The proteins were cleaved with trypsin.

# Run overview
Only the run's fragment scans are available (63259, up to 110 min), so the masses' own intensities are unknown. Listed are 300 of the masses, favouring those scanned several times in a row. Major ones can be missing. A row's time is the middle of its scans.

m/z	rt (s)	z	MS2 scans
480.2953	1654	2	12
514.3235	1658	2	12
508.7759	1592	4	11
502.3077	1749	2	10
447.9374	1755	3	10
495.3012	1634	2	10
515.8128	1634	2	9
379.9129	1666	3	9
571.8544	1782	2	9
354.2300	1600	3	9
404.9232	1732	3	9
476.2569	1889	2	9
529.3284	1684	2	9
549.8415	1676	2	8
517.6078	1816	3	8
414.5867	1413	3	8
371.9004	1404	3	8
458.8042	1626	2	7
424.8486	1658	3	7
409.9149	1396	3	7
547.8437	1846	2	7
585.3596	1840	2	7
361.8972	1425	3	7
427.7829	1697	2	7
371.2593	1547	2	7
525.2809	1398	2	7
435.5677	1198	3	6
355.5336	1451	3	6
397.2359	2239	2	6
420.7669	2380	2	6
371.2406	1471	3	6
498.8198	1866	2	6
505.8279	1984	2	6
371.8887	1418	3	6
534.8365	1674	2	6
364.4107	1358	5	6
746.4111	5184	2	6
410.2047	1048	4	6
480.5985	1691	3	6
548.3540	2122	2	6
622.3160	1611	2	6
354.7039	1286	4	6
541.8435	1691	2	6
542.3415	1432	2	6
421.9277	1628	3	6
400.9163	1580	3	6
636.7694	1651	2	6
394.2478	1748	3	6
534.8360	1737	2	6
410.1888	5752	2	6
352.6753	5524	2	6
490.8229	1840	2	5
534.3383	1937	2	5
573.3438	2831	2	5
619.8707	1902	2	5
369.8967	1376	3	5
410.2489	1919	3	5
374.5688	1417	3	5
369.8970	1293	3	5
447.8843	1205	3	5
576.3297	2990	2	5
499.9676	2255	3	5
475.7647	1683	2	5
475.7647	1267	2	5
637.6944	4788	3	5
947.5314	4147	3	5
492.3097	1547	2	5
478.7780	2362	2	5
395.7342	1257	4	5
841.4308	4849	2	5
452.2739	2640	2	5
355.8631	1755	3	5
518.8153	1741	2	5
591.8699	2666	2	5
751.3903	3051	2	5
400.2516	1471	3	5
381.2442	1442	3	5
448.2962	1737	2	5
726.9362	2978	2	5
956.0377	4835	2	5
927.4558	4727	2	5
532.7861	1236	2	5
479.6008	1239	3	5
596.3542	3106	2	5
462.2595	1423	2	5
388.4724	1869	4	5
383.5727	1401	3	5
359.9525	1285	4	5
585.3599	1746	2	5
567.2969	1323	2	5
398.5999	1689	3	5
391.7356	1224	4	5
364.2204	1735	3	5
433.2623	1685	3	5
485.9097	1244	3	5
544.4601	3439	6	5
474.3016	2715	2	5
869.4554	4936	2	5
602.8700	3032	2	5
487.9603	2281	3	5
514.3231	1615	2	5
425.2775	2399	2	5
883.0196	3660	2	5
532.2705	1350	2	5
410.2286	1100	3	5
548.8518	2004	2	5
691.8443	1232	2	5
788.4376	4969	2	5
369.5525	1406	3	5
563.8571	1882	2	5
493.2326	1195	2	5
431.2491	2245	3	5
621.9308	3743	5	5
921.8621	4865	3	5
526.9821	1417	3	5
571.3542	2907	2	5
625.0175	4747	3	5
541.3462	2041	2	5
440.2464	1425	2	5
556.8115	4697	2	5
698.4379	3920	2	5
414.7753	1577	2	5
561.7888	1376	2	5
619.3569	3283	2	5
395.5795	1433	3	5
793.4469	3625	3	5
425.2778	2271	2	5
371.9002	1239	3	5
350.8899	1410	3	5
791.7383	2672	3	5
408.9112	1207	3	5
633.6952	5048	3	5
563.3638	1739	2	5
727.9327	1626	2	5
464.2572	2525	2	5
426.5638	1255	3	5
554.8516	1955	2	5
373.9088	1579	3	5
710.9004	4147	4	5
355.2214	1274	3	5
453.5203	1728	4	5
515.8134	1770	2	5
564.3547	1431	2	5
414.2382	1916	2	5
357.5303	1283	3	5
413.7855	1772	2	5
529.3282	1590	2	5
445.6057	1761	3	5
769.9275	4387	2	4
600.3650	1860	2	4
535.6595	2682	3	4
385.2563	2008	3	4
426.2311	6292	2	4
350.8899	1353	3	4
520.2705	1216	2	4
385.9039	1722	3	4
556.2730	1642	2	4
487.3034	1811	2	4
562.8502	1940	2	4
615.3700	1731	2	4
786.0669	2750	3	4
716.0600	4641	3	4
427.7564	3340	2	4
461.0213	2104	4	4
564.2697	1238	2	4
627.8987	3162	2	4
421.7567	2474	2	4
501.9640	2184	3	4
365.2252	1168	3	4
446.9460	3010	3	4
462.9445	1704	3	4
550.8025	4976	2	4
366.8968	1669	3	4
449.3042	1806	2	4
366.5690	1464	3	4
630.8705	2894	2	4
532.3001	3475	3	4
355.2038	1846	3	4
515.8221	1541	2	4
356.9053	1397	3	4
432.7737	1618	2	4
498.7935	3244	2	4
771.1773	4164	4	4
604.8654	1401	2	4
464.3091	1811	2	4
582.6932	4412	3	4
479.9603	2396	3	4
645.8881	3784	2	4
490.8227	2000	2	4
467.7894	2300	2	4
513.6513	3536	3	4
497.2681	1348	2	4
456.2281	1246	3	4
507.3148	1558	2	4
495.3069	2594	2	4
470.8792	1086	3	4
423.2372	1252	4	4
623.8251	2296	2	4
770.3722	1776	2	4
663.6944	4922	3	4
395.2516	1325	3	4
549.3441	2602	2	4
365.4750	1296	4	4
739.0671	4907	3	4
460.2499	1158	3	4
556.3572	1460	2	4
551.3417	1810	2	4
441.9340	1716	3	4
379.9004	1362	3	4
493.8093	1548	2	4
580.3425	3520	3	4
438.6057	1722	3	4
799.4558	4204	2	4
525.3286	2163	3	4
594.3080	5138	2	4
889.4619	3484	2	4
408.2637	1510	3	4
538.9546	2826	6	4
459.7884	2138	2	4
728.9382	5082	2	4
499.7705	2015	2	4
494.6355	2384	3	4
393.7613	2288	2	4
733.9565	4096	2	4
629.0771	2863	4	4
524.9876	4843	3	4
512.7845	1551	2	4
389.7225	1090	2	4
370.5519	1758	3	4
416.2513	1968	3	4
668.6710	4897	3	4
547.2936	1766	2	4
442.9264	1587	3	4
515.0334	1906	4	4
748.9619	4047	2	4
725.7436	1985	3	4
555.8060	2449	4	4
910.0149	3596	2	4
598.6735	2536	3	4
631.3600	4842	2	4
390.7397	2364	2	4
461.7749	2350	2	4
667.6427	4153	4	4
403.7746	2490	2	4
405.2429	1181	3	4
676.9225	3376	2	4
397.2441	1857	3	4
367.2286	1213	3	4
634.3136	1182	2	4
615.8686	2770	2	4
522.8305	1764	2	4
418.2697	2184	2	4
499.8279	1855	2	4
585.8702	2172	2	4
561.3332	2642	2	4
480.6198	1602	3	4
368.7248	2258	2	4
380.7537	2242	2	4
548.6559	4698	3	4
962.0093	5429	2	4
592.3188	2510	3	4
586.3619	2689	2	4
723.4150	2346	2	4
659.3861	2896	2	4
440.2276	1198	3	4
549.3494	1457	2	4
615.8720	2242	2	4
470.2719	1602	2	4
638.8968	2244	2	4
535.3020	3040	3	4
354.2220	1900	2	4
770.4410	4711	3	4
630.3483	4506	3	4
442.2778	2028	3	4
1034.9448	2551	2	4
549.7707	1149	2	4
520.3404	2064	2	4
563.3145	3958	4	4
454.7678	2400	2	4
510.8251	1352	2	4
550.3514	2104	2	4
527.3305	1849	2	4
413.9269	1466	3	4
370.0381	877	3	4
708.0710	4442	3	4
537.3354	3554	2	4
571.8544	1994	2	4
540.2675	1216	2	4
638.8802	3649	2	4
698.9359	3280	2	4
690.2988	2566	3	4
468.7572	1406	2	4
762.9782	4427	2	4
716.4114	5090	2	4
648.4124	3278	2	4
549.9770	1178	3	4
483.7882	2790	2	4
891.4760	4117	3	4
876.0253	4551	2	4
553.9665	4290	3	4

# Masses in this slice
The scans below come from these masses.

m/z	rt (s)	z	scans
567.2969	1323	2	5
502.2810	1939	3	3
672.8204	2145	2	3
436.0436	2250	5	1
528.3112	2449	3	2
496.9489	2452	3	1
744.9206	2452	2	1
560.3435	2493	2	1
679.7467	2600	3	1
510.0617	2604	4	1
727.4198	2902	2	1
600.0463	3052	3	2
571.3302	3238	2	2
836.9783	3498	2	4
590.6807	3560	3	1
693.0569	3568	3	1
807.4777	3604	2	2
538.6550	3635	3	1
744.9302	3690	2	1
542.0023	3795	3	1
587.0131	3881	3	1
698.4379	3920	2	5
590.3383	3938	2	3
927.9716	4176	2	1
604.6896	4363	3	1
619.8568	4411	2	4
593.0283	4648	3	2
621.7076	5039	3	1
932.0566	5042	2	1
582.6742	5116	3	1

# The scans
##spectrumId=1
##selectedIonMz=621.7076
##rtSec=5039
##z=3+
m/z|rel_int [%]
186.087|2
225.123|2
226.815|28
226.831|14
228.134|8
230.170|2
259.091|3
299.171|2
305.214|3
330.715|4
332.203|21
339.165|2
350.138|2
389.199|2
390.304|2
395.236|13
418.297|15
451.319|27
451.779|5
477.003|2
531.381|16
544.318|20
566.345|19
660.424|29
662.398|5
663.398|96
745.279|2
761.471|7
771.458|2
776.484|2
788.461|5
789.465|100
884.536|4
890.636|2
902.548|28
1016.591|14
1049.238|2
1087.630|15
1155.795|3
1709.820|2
Peptide candidates:
  (tmtpro)-LLEEINAIPDK(tmtpro) [99%]
Identified fragments: 186.087 int(NA) | 228.134 int(IN) | 259.091 int(EE) | 299.171 int(INA) | 305.214 tag ion | 332.203 y3++ | 390.304 a1 | 418.297 b1 | 451.319 y1 | 531.381 b2 | 566.345 y2 | 660.424 b3 | 663.398 y3 | 761.471 a4 | 771.458 b4-H2O | 776.484 y4 | 789.465 b4 | 884.536 b5-H2O | 902.548 b5 | 1016.591 b6 | 1087.630 b7

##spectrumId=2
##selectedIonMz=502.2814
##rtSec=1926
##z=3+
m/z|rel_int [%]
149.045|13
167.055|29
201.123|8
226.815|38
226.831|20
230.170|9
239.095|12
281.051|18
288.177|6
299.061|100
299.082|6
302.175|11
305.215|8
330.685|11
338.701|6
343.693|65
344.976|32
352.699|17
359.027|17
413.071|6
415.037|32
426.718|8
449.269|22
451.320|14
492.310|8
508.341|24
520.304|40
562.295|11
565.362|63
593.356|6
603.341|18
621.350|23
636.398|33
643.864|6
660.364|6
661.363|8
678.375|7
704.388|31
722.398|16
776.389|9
Peptide candidates:
  (tmtpro)-SGATTM(ox)AGGK(tmtpro) [99%]
Identified fragments: 305.215 tag ion | 449.269 b2 | 451.320 y1 | 492.310 a3 | 508.341 y2 | 520.304 b3 | 565.362 y3 | 593.356 a4 | 603.341 b4-H2O | 621.350 b4 | 636.398 y4 | 704.388 b5-H2O | 722.398 b5

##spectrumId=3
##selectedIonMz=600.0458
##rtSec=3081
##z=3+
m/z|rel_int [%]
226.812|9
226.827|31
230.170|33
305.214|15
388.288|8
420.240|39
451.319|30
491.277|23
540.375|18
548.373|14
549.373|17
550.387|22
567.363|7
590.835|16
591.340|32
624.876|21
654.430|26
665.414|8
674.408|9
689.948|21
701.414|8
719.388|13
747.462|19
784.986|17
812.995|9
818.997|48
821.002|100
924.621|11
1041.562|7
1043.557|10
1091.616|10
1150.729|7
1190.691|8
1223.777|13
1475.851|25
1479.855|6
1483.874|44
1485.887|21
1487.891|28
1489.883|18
Peptide candidates:
  (tmtpro)-GEPIK(tmtpro)DVK(tmtpro) [99%]
Identified fragments: 305.214 tag ion | 451.319 y1 | 491.277 b2 | 550.387 y2 | 567.363 b5++ | 624.876 b6++ | 654.430 y6++ | 665.414 y3 | 674.408 b7++ | 701.414 b4

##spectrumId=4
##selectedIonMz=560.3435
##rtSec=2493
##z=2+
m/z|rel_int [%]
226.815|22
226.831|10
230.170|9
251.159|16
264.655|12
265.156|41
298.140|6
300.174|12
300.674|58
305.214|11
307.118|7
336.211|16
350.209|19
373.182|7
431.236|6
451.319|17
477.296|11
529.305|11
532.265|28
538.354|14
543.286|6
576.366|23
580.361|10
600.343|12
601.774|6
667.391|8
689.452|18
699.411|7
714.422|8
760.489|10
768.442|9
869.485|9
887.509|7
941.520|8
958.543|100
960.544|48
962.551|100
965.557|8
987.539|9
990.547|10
Peptide candidates:
  (tmtpro)-TAVLAQGR [90%]
Identified fragments: 305.214 tag ion | 431.236 y4 | 477.296 b2 | 576.366 b3 | 689.452 b4 | 714.422 y7 | 760.489 b5
Probably mixed in: (tmtpro)-SHAVLTTESK(tmtpro), 3+, precursor 561.00. Ions: 451.319 y1 | 529.305 b2 | 538.354 y2 | 600.343 b3 | 667.391 y3 | 699.411 b4 | 768.442 y4 | 869.485 y5

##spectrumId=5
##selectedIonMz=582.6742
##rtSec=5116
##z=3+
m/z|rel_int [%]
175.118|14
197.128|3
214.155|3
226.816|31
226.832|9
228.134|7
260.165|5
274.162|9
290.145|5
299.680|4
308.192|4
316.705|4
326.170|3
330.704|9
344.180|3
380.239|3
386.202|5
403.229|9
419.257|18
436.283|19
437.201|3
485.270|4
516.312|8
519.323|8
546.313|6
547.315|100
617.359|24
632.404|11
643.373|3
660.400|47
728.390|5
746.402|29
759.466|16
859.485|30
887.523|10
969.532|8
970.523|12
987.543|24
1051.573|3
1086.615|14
Peptide candidates:
  (tmtpro)-NQIVQLETILDR [99%]
Identified fragments: 175.118 y1 | 228.134 int(VQ) | 290.145 y2 | 326.170 int(LET-H2O) | 344.180 int(LET) | 386.202 y3-NH3 | 403.229 y3 | 419.257 b1 | 485.270 y8-H2O++ | 516.312 y4 | 519.323 a2 | 547.315 b2 | 617.359 y5 | 632.404 a3 | 643.373 b3-NH3 | 660.400 b3 | 728.390 y6-H2O | 746.402 y6 | 759.466 b4 | 859.485 y7 | 887.523 b5 | 969.532 y8-H2O | 970.523 y8-NH3 | 987.543 y8 | 1086.615 y9

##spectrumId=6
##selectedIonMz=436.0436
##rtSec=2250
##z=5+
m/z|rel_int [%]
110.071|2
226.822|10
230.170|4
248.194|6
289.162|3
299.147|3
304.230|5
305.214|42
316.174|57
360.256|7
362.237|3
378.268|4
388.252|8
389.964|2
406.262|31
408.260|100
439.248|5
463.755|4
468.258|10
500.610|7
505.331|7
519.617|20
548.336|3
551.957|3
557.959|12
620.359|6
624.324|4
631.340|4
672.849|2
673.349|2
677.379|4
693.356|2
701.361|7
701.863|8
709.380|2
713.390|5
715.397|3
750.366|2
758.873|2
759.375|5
Peptide candidates:
  (tmtpro)-TVDGPSHK(tmtpro)DWRGGR [99%]
Identified fragments: 110.071 H immonium | 289.162 y3 | 305.214 tag ion | 316.174 y5++ | 378.268 a1 | 406.262 b1 | 439.248 y8+++ | 468.258 y9+++ | 500.610 y10+++ | 505.331 b2 | 519.617 y11+++ | 548.336 int(K(tmtpro)D) | 557.959 y12+++ | 620.359 b3 | 631.340 y5 | 677.379 b4

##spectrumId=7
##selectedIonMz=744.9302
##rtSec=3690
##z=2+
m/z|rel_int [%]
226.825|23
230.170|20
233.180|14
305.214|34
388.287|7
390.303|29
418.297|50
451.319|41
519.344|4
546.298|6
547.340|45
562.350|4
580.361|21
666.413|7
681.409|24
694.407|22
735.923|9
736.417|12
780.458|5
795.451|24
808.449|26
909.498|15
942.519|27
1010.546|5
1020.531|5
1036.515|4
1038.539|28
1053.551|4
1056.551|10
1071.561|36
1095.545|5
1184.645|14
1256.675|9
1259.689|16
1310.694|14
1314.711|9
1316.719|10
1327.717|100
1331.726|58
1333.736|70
Peptide candidates:
  (tmtpro)-IEFNTEK(tmtpro) [99%]
Identified fragments: 305.214 tag ion | 390.303 a1 | 418.297 b1 | 451.319 y1 | 519.344 a2 | 547.340 b2 | 562.350 y2-H2O | 580.361 y2 | 666.413 a3 | 681.409 y3 | 694.407 b3 | 735.923 precursor-H2O++ | 736.417 precursor-NH3++ | 780.458 a4 | 795.451 y4 | 808.449 b4 | 909.498 b5 | 942.519 y5 | 1010.546 a6 | 1020.531 b6-H2O | 1038.539 b6 | 1053.551 y6-H2O | 1071.561 y6

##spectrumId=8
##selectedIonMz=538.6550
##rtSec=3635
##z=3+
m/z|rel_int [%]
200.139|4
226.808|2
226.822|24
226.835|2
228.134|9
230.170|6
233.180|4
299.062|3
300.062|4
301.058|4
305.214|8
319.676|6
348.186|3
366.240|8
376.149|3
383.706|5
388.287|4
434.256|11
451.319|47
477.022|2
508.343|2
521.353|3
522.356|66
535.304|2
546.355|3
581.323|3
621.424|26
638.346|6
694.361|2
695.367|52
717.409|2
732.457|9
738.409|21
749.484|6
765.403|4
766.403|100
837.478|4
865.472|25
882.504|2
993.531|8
Peptide candidates:
  (tmtpro)-EFGGAVQVAK(tmtpro) [99%]
Identified fragments: 200.139 int(VQ-CO) | 228.134 int(VQ) | 305.214 tag ion | 434.256 b1 | 451.319 y1 | 522.356 y2 | 581.323 b2 | 621.424 y3 | 638.346 b3 | 695.367 b4 | 732.457 y4-NH3 | 738.409 a5 | 749.484 y4 | 766.403 b5 | 837.478 a6 | 865.472 b6 | 993.531 b7

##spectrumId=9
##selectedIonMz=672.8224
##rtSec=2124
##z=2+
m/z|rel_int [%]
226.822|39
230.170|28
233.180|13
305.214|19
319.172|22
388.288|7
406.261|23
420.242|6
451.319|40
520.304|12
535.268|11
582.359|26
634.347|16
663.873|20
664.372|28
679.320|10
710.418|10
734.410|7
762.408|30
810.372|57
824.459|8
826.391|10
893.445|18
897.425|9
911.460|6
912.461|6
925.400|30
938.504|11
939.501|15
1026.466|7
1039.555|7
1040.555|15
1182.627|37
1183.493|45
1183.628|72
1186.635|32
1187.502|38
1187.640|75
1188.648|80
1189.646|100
Peptide candidates:
  (tmtpro)-DDGSFAEGSR [99%]
Identified fragments: 305.214 tag ion | 319.172 y3 | 420.242 b1 | 535.268 b2 | 679.320 b4 | 810.372 y8 | 826.391 b5 | 897.425 b6 | 925.400 y9 | 1026.466 b7

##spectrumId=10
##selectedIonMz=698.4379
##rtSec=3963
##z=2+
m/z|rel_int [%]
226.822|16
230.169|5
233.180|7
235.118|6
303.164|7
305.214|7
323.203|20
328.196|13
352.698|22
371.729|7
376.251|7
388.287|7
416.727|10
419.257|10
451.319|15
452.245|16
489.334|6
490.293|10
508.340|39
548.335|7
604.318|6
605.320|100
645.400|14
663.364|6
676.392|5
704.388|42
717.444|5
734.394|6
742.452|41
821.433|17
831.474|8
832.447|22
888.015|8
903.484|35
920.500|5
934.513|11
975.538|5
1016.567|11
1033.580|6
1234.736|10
Peptide candidates:
  (tmtpro)-ALVEIDK(tmtpro) [85%]
Identified fragments: 305.214 tag ion | 376.251 b1 | 451.319 y1 | 489.334 b2 | 548.335 y2-H2O | 717.444 b4
Probably mixed in: (tmtpro)-NADVQAIISADK(tmtpro)DVPHGK(tmtpro), 4+, precursor 698.40. Ions: 490.293 b2 | 508.340 y2 | 605.320 b3 | 645.400 y3 | 704.388 b4 | 742.452 y4 | 832.447 b5 | 903.484 b6 | 1016.567 b7

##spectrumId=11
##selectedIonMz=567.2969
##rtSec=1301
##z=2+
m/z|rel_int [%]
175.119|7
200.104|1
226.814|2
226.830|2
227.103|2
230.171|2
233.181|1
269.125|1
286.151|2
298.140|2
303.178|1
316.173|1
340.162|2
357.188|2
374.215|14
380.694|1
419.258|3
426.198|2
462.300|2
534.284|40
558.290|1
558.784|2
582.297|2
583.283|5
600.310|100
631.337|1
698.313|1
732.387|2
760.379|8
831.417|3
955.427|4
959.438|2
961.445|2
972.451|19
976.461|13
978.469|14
Peptide candidates:
  (tmtpro)-NDPEAQR [99%]
Identified fragments: 175.119 y1 | 200.104 int(AQ) | 227.103 int(PE) | 286.151 y2-NH3 | 298.140 int(PEA) | 303.178 y2 | 357.188 y3-NH3 | 374.215 y3 | 419.258 b1 | 426.198 int(PEAQ) | 534.284 b2 | 558.290 precursor-H2O++ | 558.784 precursor-NH3++ | 582.297 y5-H2O | 583.283 y5-NH3 | 600.310 y5 | 631.337 b3 | 698.313 y6-NH3 | 732.387 a4 | 760.379 b4 | 831.417 b5

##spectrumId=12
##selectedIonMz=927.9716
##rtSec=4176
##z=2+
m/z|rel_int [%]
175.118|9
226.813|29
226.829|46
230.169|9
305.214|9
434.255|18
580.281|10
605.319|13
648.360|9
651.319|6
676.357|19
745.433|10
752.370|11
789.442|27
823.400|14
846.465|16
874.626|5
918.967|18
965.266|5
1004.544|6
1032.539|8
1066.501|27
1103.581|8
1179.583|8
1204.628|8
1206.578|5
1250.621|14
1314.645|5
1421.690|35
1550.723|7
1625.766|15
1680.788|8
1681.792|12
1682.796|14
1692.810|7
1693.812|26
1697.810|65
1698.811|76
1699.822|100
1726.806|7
Peptide candidates:
  (tmtpro)-Q(deam)GNALGWATAGGSGFR [99%]
Identified fragments: 175.118 y1 | 305.214 tag ion | 434.255 b1 | 580.281 y6 | 605.319 b3 | 648.360 a4 | 651.319 y7 | 676.357 b4 | 752.370 y8 | 789.442 b5 | 823.400 y9 | 846.465 b6 | 918.967 precursor-H2O++ | 1004.544 a7 | 1032.539 b7 | 1066.501 y11 | 1103.581 b8 | 1179.583 y12 | 1204.628 b9 | 1250.621 y13 | 1421.690 y15

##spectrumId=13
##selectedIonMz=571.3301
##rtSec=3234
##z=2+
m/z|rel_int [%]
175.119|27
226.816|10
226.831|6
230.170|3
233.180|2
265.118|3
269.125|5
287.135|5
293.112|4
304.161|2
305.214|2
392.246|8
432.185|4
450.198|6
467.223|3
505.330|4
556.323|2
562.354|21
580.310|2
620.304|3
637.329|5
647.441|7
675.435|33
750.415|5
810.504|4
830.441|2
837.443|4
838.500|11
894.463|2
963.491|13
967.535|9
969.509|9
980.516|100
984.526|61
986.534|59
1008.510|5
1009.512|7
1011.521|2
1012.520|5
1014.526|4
Peptide candidates:
  (tmtpro)-SLGLYER [99%]
Identified fragments: 175.119 y1 | 287.135 y2-NH3 | 304.161 y2 | 305.214 tag ion | 392.246 b1 | 450.198 y3-NH3 | 467.223 y3 | 505.330 b2 | 562.354 b3 | 580.310 y4 | 620.304 y5-NH3 | 637.329 y5 | 647.441 a4 | 675.435 b4 | 750.415 y6 | 810.504 a5 | 838.500 b5 | 967.535 b6

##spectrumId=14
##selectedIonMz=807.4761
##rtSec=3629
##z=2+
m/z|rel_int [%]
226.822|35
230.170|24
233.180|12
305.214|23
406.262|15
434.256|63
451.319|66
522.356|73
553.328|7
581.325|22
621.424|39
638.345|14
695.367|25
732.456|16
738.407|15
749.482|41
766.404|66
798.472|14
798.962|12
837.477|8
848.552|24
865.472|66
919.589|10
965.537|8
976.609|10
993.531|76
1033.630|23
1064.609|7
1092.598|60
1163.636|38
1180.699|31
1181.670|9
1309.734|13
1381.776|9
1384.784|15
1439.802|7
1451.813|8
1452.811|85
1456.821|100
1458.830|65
The same neutral mass as scan 8, at another charge and at about the same time. The peaks in common include scan 8's b4, b5, b6, b7, y1, y2, y3 and y4.
Peptide candidates:
  (tmtpro)-EFGGAVQVAK(tmtpro) [99%]
Identified fragments: 305.214 tag ion | 406.262 a1 | 434.256 b1 | 451.319 y1 | 522.356 y2 | 553.328 a2 | 581.325 b2 | 621.424 y3 | 638.345 b3 | 695.367 b4 | 732.456 y4-NH3 | 738.407 a5 | 749.482 y4 | 766.404 b5 | 798.472 precursor-H2O++ | 798.962 precursor-NH3++ | 837.477 a6 | 848.552 y5 | 865.472 b6 | 919.589 y6 | 965.537 a7 | 976.609 y7 | 993.531 b7 | 1033.630 y8 | 1064.609 a8 | 1092.598 b8 | 1163.636 b9 | 1180.699 y9

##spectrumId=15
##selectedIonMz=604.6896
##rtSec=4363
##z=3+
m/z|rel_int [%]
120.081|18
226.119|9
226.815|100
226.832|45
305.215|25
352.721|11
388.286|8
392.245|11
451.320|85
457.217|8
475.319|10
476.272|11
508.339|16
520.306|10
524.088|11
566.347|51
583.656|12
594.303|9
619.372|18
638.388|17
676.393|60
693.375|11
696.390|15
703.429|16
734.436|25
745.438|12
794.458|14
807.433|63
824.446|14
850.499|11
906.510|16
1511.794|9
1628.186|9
Peptide candidates:
  (tmtpro)-SQVGMVLNLDK(tmtpro) [99%]
Identified fragments: 305.215 tag ion | 392.245 b1 | 451.320 y1 | 520.306 b2 | 566.347 y2 | 619.372 b3 | 676.393 b4 | 807.433 b5 | 906.510 b6

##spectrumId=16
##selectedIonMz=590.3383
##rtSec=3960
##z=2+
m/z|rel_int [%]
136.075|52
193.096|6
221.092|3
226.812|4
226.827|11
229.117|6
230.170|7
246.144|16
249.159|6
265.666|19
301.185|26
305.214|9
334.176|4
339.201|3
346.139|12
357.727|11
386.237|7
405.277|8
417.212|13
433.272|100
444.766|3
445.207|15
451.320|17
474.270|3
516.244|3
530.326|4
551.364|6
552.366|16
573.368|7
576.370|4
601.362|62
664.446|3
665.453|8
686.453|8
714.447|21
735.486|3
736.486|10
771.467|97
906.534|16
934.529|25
Peptide candidates:
  (tmtpro)-QPALGYLN [99%]
Identified fragments: 136.075 Y immonium | 193.096 int(GY-CO) | 221.092 int(GY) | 229.117 y2-NH3 | 246.144 y2 | 305.214 tag ion | 334.176 int(LGY) | 339.201 int(PALG) | 405.277 a1 | 433.272 b1 | 530.326 b2 | 573.368 a3 | 601.362 b3 | 686.453 a4 | 714.447 b4 | 771.467 b5 | 906.534 a6 | 934.529 b6

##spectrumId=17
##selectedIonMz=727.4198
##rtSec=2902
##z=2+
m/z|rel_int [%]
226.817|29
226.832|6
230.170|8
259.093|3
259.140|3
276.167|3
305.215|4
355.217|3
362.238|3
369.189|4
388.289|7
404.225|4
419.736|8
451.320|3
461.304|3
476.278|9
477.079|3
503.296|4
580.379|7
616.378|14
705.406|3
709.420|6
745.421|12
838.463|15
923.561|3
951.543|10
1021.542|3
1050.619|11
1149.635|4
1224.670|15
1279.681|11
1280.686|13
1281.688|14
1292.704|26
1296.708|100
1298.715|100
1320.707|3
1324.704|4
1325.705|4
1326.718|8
Peptide candidates:
  K(tmtpro)FEELVQTR [90%]
Identified fragments: 259.140 y2-NH3 | 276.167 y2 | 305.215 tag ion | 404.225 y3 | 419.736 b4++ | 476.278 b5++ | 503.296 y4 | 580.379 b2 | 616.378 y5 | 709.420 b3 | 745.421 y6 | 838.463 b4 | 951.543 b5 | 1021.542 y8 | 1050.619 b6

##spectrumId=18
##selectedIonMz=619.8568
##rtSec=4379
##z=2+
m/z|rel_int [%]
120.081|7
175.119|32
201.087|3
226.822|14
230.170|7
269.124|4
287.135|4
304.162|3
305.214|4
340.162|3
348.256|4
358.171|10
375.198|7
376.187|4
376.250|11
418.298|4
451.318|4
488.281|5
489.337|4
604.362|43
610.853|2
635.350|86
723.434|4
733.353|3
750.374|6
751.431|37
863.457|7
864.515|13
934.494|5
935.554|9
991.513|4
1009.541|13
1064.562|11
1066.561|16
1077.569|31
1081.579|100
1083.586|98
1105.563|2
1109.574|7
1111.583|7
Peptide candidates:
  (tmtpro)-ALDFIAER [99%]
Identified fragments: 120.081 F immonium | 175.119 y1 | 201.087 int(AE) | 287.135 y2-NH3 | 304.162 y2 | 305.214 tag ion | 348.256 a1 | 358.171 y3-NH3 | 375.198 y3 | 376.187 int(LDF) | 376.250 b1 | 488.281 y4 | 489.337 b2 | 604.362 b3 | 610.853 precursor-H2O++ | 635.350 y5 | 723.434 a4 | 733.353 y6-NH3 | 750.374 y6 | 751.431 b4 | 863.457 y7 | 864.515 b5 | 935.554 b6

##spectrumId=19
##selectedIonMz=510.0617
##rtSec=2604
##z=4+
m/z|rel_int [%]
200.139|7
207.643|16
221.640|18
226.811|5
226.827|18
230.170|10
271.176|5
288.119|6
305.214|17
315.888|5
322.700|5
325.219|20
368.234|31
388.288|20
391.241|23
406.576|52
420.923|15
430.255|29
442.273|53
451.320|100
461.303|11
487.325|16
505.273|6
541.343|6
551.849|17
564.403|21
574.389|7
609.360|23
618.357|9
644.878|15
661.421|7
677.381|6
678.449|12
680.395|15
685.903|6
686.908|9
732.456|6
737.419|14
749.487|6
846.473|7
Peptide candidates:
  (tmtpro)-HVK(tmtpro)EN(deam)AANIK(tmtpro) [99%]
Identified fragments: 221.640 b1++ | 271.176 b2++ | 305.214 tag ion | 325.219 b3+++ | 368.234 b4+++ | 406.576 b5+++ | 430.255 b6+++ | 442.273 b1 | 451.320 y1 | 487.325 b3++ | 541.343 b2 | 551.849 b4++ | 564.403 y2 | 609.360 b5++ | 644.878 b6++ | 661.421 y3-NH3 | 677.381 int(K(tmtpro)EN(deam)) | 678.449 y3 | 680.395 b7++ | 732.456 y4-NH3 | 737.419 b8++ | 749.487 y4

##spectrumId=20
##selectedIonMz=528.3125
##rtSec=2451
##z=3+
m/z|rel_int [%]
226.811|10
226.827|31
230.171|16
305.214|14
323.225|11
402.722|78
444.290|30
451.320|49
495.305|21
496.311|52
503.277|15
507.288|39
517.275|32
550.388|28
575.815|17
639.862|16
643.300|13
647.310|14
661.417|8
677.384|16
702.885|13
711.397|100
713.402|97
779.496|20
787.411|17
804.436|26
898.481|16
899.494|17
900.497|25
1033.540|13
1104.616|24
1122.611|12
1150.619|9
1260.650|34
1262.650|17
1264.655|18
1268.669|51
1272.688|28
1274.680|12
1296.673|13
Peptide candidates:
  (tmtpro)-RPMDTQVK(tmtpro) [99%]
Identified fragments: 305.214 tag ion | 402.722 b4++ | 451.320 y1 | 517.275 b6++ | 550.388 y2 | 661.417 a3 | 779.496 y4 | 787.411 b4-NH3 | 804.436 b4 | 1033.540 b6 | 1122.611 y7

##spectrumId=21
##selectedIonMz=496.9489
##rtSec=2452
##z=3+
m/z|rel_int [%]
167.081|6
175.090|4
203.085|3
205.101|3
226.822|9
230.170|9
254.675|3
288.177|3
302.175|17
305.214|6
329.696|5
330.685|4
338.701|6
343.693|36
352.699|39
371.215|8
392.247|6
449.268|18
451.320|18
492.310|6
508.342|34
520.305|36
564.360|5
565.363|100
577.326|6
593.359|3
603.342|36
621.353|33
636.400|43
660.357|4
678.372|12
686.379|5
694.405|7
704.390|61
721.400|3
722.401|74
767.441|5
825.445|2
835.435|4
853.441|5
Relative to scan 2, this peptide measures about 16.00 Da lighter. Shared peaks include that scan's b2, b3, b4, b5, y1, y2, y3 and y4.
Peptide candidates:
  (tmtpro)-SGATTMAGGK(tmtpro) [99%]
Identified fragments: 175.090 int(MA-CO) | 203.085 int(MA) | 254.675 y2++ | 305.214 tag ion | 392.247 b1 | 449.268 b2 | 451.320 y1 | 492.310 a3 | 508.342 y2 | 520.305 b3 | 565.363 y3 | 593.359 a4 | 603.342 b4-H2O | 621.353 b4 | 636.400 y4 | 694.405 a5 | 704.390 b5-H2O | 722.401 b5 | 767.441 y5 | 825.445 a6 | 835.435 b6-H2O | 853.441 b6

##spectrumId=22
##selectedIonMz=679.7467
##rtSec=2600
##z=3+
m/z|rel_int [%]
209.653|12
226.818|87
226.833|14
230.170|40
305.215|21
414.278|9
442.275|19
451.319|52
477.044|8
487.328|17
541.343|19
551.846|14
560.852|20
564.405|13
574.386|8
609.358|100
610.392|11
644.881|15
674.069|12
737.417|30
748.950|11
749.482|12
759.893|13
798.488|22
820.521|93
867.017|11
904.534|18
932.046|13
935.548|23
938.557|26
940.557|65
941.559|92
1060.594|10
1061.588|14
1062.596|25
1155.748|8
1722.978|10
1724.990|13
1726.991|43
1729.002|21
The same neutral mass as scan 19, in a different charge state and at about the same time. The peaks in common include that scan's b3++, b4++, b5++, b6++, b8++, y1, y2 and y4.
Peptide candidates:
  (tmtpro)-HVK(tmtpro)EN(deam)AANIK(tmtpro) [99%]
Identified fragments: 305.215 tag ion | 414.278 a1 | 442.275 b1 | 451.319 y1 | 487.328 b3++ | 541.343 b2 | 551.846 b4++ | 564.405 y2 | 609.358 b5++ | 644.881 b6++ | 674.069 precursor-NH3+++ | 737.417 b8++ | 748.950 y8++ | 749.482 y4 | 798.488 y9++ | 820.521 y5 | 935.548 y6

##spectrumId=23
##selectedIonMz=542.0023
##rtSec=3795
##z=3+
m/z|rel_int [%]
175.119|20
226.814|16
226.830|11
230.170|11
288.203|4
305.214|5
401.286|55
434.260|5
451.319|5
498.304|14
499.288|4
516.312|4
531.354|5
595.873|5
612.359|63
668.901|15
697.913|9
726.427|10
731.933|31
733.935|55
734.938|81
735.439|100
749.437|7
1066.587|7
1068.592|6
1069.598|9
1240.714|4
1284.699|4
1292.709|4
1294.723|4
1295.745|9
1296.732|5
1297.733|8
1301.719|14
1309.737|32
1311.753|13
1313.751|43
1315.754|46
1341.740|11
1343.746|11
Peptide candidates:
  (tmtpro)-EEK(tmtpro)LDILR [99%]
Identified fragments: 175.119 y1 | 288.203 y2 | 305.214 tag ion | 401.286 y3 | 434.260 b1 | 498.304 b3++ | 499.288 y4-NH3 | 516.312 y4 | 531.354 y6++ | 595.873 y7++ | 612.359 b5++ | 668.901 b6++

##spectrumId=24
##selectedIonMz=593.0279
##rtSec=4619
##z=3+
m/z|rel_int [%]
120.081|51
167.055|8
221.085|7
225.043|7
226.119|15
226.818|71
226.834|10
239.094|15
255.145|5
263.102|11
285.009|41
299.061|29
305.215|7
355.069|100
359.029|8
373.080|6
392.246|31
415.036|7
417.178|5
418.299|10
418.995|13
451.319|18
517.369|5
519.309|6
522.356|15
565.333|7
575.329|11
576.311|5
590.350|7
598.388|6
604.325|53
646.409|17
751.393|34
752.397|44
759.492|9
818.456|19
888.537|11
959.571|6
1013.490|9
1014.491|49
Peptide candidates:
  (tmtpro)-DVALDIGPGLAK(tmtpro) [90%]
Identified fragments: 305.215 tag ion | 392.246 a1 | 451.319 y1 | 519.309 b2 | 522.356 y2 | 590.350 b3 | 818.456 b5

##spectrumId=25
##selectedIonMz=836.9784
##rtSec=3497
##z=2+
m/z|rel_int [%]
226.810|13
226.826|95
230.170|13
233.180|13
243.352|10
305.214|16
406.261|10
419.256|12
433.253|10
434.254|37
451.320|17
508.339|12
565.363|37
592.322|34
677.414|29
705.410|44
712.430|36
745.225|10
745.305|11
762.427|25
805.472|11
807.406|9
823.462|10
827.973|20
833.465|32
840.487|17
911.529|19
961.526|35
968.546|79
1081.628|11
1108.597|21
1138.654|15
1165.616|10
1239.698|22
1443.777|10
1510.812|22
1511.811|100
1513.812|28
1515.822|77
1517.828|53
Peptide candidates:
  (tmtpro)-ETGIGAQFGGK(tmtpro) [99%]
Identified fragments: 305.214 tag ion | 406.261 a1 | 434.254 b1 | 451.320 y1 | 508.339 y2 | 565.363 y3 | 592.322 b3 | 677.414 a4 | 705.410 b4 | 712.430 y4 | 762.427 b5 | 805.472 a6 | 823.462 y5-NH3 | 827.973 precursor-H2O++ | 833.465 b6 | 840.487 y5 | 911.529 y6 | 961.526 b7 | 968.546 y7 | 1081.628 y8 | 1108.597 b8 | 1138.654 y9 | 1165.616 b9 | 1239.698 y10

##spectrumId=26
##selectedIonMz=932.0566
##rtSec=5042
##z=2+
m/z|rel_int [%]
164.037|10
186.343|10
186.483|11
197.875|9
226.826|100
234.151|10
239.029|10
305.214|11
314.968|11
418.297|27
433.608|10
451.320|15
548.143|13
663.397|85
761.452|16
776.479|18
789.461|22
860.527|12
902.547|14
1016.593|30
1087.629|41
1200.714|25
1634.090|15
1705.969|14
Same neutral mass as scan 1, at another charge and at about the same time. Shared peaks include that scan's b1, b4, b5, b6, b7, y1, y3 and y4.
Peptide candidates:
  (tmtpro)-LLEEINAIPDK(tmtpro) [99%]
Identified fragments: 305.214 tag ion | 418.297 b1 | 451.320 y1 | 663.397 y3 | 776.479 y4 | 789.461 b4 | 902.547 b5 | 1016.593 b6 | 1087.629 b7 | 1200.714 b8

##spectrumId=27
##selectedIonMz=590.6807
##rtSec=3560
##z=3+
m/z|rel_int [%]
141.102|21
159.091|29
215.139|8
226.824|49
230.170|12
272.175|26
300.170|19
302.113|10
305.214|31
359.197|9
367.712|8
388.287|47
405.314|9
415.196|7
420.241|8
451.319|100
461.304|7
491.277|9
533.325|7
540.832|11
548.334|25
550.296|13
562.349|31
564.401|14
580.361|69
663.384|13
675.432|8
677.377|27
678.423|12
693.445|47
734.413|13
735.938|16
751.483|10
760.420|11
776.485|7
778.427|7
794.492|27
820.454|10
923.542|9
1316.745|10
Peptide candidates:
  LWDK(tmtpro)ETLEK(tmtpro) [99%]
Identified fragments: 159.091 W immonium | 215.139 int(TL) | 272.175 a2 | 300.170 b2 | 302.113 int(WD) | 305.214 tag ion | 415.196 b3 | 451.319 y1 | 548.334 int(DK(tmtpro)) | 562.349 y2-H2O | 580.361 y2 | 675.432 y3-H2O | 677.377 int(DK(tmtpro)E) | 678.423 y6++ | 693.445 y3 | 734.413 int(WDK(tmtpro)) | 735.938 y7++ | 776.485 y4-H2O | 778.427 int(DK(tmtpro)ET) | 794.492 y4 | 820.454 y8-NH3++ | 923.542 y5

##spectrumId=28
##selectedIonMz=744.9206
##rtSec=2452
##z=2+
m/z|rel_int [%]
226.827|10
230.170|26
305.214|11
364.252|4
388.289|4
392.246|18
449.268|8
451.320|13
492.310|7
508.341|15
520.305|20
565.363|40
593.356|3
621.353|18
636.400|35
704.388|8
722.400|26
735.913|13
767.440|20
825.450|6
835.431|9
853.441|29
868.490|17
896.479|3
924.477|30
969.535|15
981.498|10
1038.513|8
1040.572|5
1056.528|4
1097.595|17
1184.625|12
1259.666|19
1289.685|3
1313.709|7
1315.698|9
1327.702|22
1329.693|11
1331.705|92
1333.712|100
Same neutral mass as scan 21, in a different charge state and at about the same time. The peaks in common include that scan's b4, b5, b6, y1, y2, y3, y4 and y5.
Peptide candidates:
  (tmtpro)-SGATTMAGGK(tmtpro) [99%]
Identified fragments: 305.214 tag ion | 364.252 a1 | 392.246 b1 | 449.268 b2 | 451.320 y1 | 492.310 a3 | 508.341 y2 | 520.305 b3 | 565.363 y3 | 593.356 a4 | 621.353 b4 | 636.400 y4 | 704.388 b5-H2O | 722.400 b5 | 735.913 precursor-H2O++ | 767.440 y5 | 825.450 a6 | 835.431 b6-H2O | 853.441 b6 | 868.490 y6 | 896.479 a7 | 924.477 b7 | 969.535 y7 | 981.498 b8 | 1038.513 b9 | 1040.572 y8 | 1097.595 y9

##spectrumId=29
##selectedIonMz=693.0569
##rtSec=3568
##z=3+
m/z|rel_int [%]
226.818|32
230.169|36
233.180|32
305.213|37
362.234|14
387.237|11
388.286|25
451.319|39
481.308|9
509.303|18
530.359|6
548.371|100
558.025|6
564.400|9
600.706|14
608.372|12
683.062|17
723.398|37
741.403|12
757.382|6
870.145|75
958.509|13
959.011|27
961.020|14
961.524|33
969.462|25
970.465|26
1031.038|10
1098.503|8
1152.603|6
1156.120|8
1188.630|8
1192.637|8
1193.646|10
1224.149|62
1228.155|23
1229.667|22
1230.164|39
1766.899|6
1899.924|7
Peptide candidates:
  (tmtpro)-LREQMTEGTYLK(tmtpro) [40%]
Identified fragments: 305.213 tag ion | 451.319 y1 | 564.400 y2 | 757.382 b10++ | 1192.637 b7 | 1193.646 b7 isotope
Probably mixed in: (tmtpro)-GFVDMDEK(tmtpro)EEK(tmtpro)PK(tmtpro), 4+, precursor 692.90. Ions: 509.303 b2 | 548.371 y2 | 608.372 b3 | 723.398 b4 | 969.462 b6 | 1098.503 b7

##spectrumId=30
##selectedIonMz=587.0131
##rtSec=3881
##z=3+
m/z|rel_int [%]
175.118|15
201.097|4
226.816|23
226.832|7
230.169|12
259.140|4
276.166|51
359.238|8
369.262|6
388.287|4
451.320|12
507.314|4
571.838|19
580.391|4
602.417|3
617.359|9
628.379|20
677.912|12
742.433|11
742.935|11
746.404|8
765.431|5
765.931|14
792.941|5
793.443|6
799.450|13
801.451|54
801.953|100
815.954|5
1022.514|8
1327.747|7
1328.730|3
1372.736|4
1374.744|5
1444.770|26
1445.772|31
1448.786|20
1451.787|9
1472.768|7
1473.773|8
Peptide candidates:
  (tmtpro)-K(tmtpro)FEELVQ(deam)TR [99%]
Identified fragments: 175.118 y1 | 259.140 y2-NH3 | 276.166 y2 | 369.262 b1++ | 507.314 b3++ | 571.838 b4++ | 617.359 y5 | 628.379 b5++ | 677.912 b6++ | 742.433 b7++ | 742.935 b7++ isotope | 746.404 y6 | 1022.514 y8

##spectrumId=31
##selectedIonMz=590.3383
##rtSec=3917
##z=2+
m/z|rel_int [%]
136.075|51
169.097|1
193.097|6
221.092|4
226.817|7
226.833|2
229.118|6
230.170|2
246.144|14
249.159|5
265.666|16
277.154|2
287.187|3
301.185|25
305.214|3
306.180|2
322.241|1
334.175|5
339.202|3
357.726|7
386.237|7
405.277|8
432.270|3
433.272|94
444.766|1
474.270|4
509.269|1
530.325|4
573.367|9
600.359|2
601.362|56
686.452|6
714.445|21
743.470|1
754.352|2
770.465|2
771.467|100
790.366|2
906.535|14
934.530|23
The same precursor as scan 16. Recurring here: that scan's b1, b2, b3, b4, b5, b6 and y2.
Peptide candidates:
  (tmtpro)-QPALGYLN [99%]
Identified fragments: 136.075 Y immonium | 169.097 int(PA) | 193.097 int(GY-CO) | 221.092 int(GY) | 229.118 y2-NH3 | 246.144 y2 | 249.159 int(YL-CO) | 277.154 int(YL) | 305.214 tag ion | 334.175 int(LGY) | 339.202 int(PALG) | 405.277 a1 | 433.272 b1 | 530.325 b2 | 573.367 a3 | 601.362 b3 | 686.452 a4 | 714.445 b4 | 743.470 a5 | 771.467 b5 | 906.535 a6 | 934.530 b6

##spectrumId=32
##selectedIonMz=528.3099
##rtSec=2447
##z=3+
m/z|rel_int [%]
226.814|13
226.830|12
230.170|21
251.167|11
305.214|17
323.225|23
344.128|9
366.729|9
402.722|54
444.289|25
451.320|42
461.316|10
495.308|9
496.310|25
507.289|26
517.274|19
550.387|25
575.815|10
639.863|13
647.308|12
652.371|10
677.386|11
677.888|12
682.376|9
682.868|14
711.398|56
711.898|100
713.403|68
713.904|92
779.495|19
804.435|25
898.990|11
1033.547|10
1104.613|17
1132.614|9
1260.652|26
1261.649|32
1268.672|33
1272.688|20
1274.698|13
The same precursor as scan 20 and at about the same time. Recurring here: scan 20's b4, b4++, b6, b6++, y1, y2 and y4.
Peptide candidates:
  (tmtpro)-RPMDTQVK(tmtpro) [95%]
Identified fragments: 305.214 tag ion | 344.128 int(PMD) | 402.722 b4++ | 451.320 y1 | 461.316 b1 | 517.274 b6++ | 550.387 y2 | 779.495 y4 | 804.435 b4 | 1033.547 b6 | 1104.613 y7-H2O | 1132.614 b7

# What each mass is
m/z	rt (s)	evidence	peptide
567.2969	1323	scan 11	(tmtpro)-NDPEAQR
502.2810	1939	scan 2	(tmtpro)-SGATTM(ox)AGGK(tmtpro)
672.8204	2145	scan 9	(tmtpro)-DDGSFAEGSR
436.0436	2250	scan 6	(tmtpro)-TVDGPSHK(tmtpro)DWRGGR
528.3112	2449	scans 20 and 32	(tmtpro)-RPMDTQVK(tmtpro)
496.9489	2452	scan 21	(tmtpro)-SGATTMAGGK(tmtpro)
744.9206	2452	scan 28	(tmtpro)-SGATTMAGGK(tmtpro)
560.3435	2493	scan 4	(tmtpro)-TAVLAQGR
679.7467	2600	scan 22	(tmtpro)-HVK(tmtpro)EN(deam)AANIK(tmtpro)
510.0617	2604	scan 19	(tmtpro)-HVK(tmtpro)EN(deam)AANIK(tmtpro)
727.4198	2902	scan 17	K(tmtpro)FEELVQTR
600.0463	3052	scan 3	(tmtpro)-GEPIK(tmtpro)DVK(tmtpro)
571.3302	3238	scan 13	(tmtpro)-SLGLYER
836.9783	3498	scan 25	(tmtpro)-ETGIGAQFGGK(tmtpro)
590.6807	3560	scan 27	LWDK(tmtpro)ETLEK(tmtpro)
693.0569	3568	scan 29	(tmtpro)-LREQMTEGTYLK(tmtpro) (only a guess)
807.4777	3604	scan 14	(tmtpro)-EFGGAVQVAK(tmtpro)
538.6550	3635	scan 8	(tmtpro)-EFGGAVQVAK(tmtpro)
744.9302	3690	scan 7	(tmtpro)-IEFNTEK(tmtpro)
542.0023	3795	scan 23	(tmtpro)-EEK(tmtpro)LDILR
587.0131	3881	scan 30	(tmtpro)-K(tmtpro)FEELVQ(deam)TR
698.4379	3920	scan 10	(tmtpro)-ALVEIDK(tmtpro)
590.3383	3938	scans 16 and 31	(tmtpro)-QPALGYLN
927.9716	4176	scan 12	(tmtpro)-Q(deam)GNALGWATAGGSGFR
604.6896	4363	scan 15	(tmtpro)-SQVGMVLNLDK(tmtpro)
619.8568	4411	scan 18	(tmtpro)-ALDFIAER
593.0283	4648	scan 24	(tmtpro)-DVALDIGPGLAK(tmtpro)
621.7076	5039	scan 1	(tmtpro)-LLEEINAIPDK(tmtpro)
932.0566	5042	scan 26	(tmtpro)-LLEEINAIPDK(tmtpro)
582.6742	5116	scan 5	(tmtpro)-NQIVQLETILDR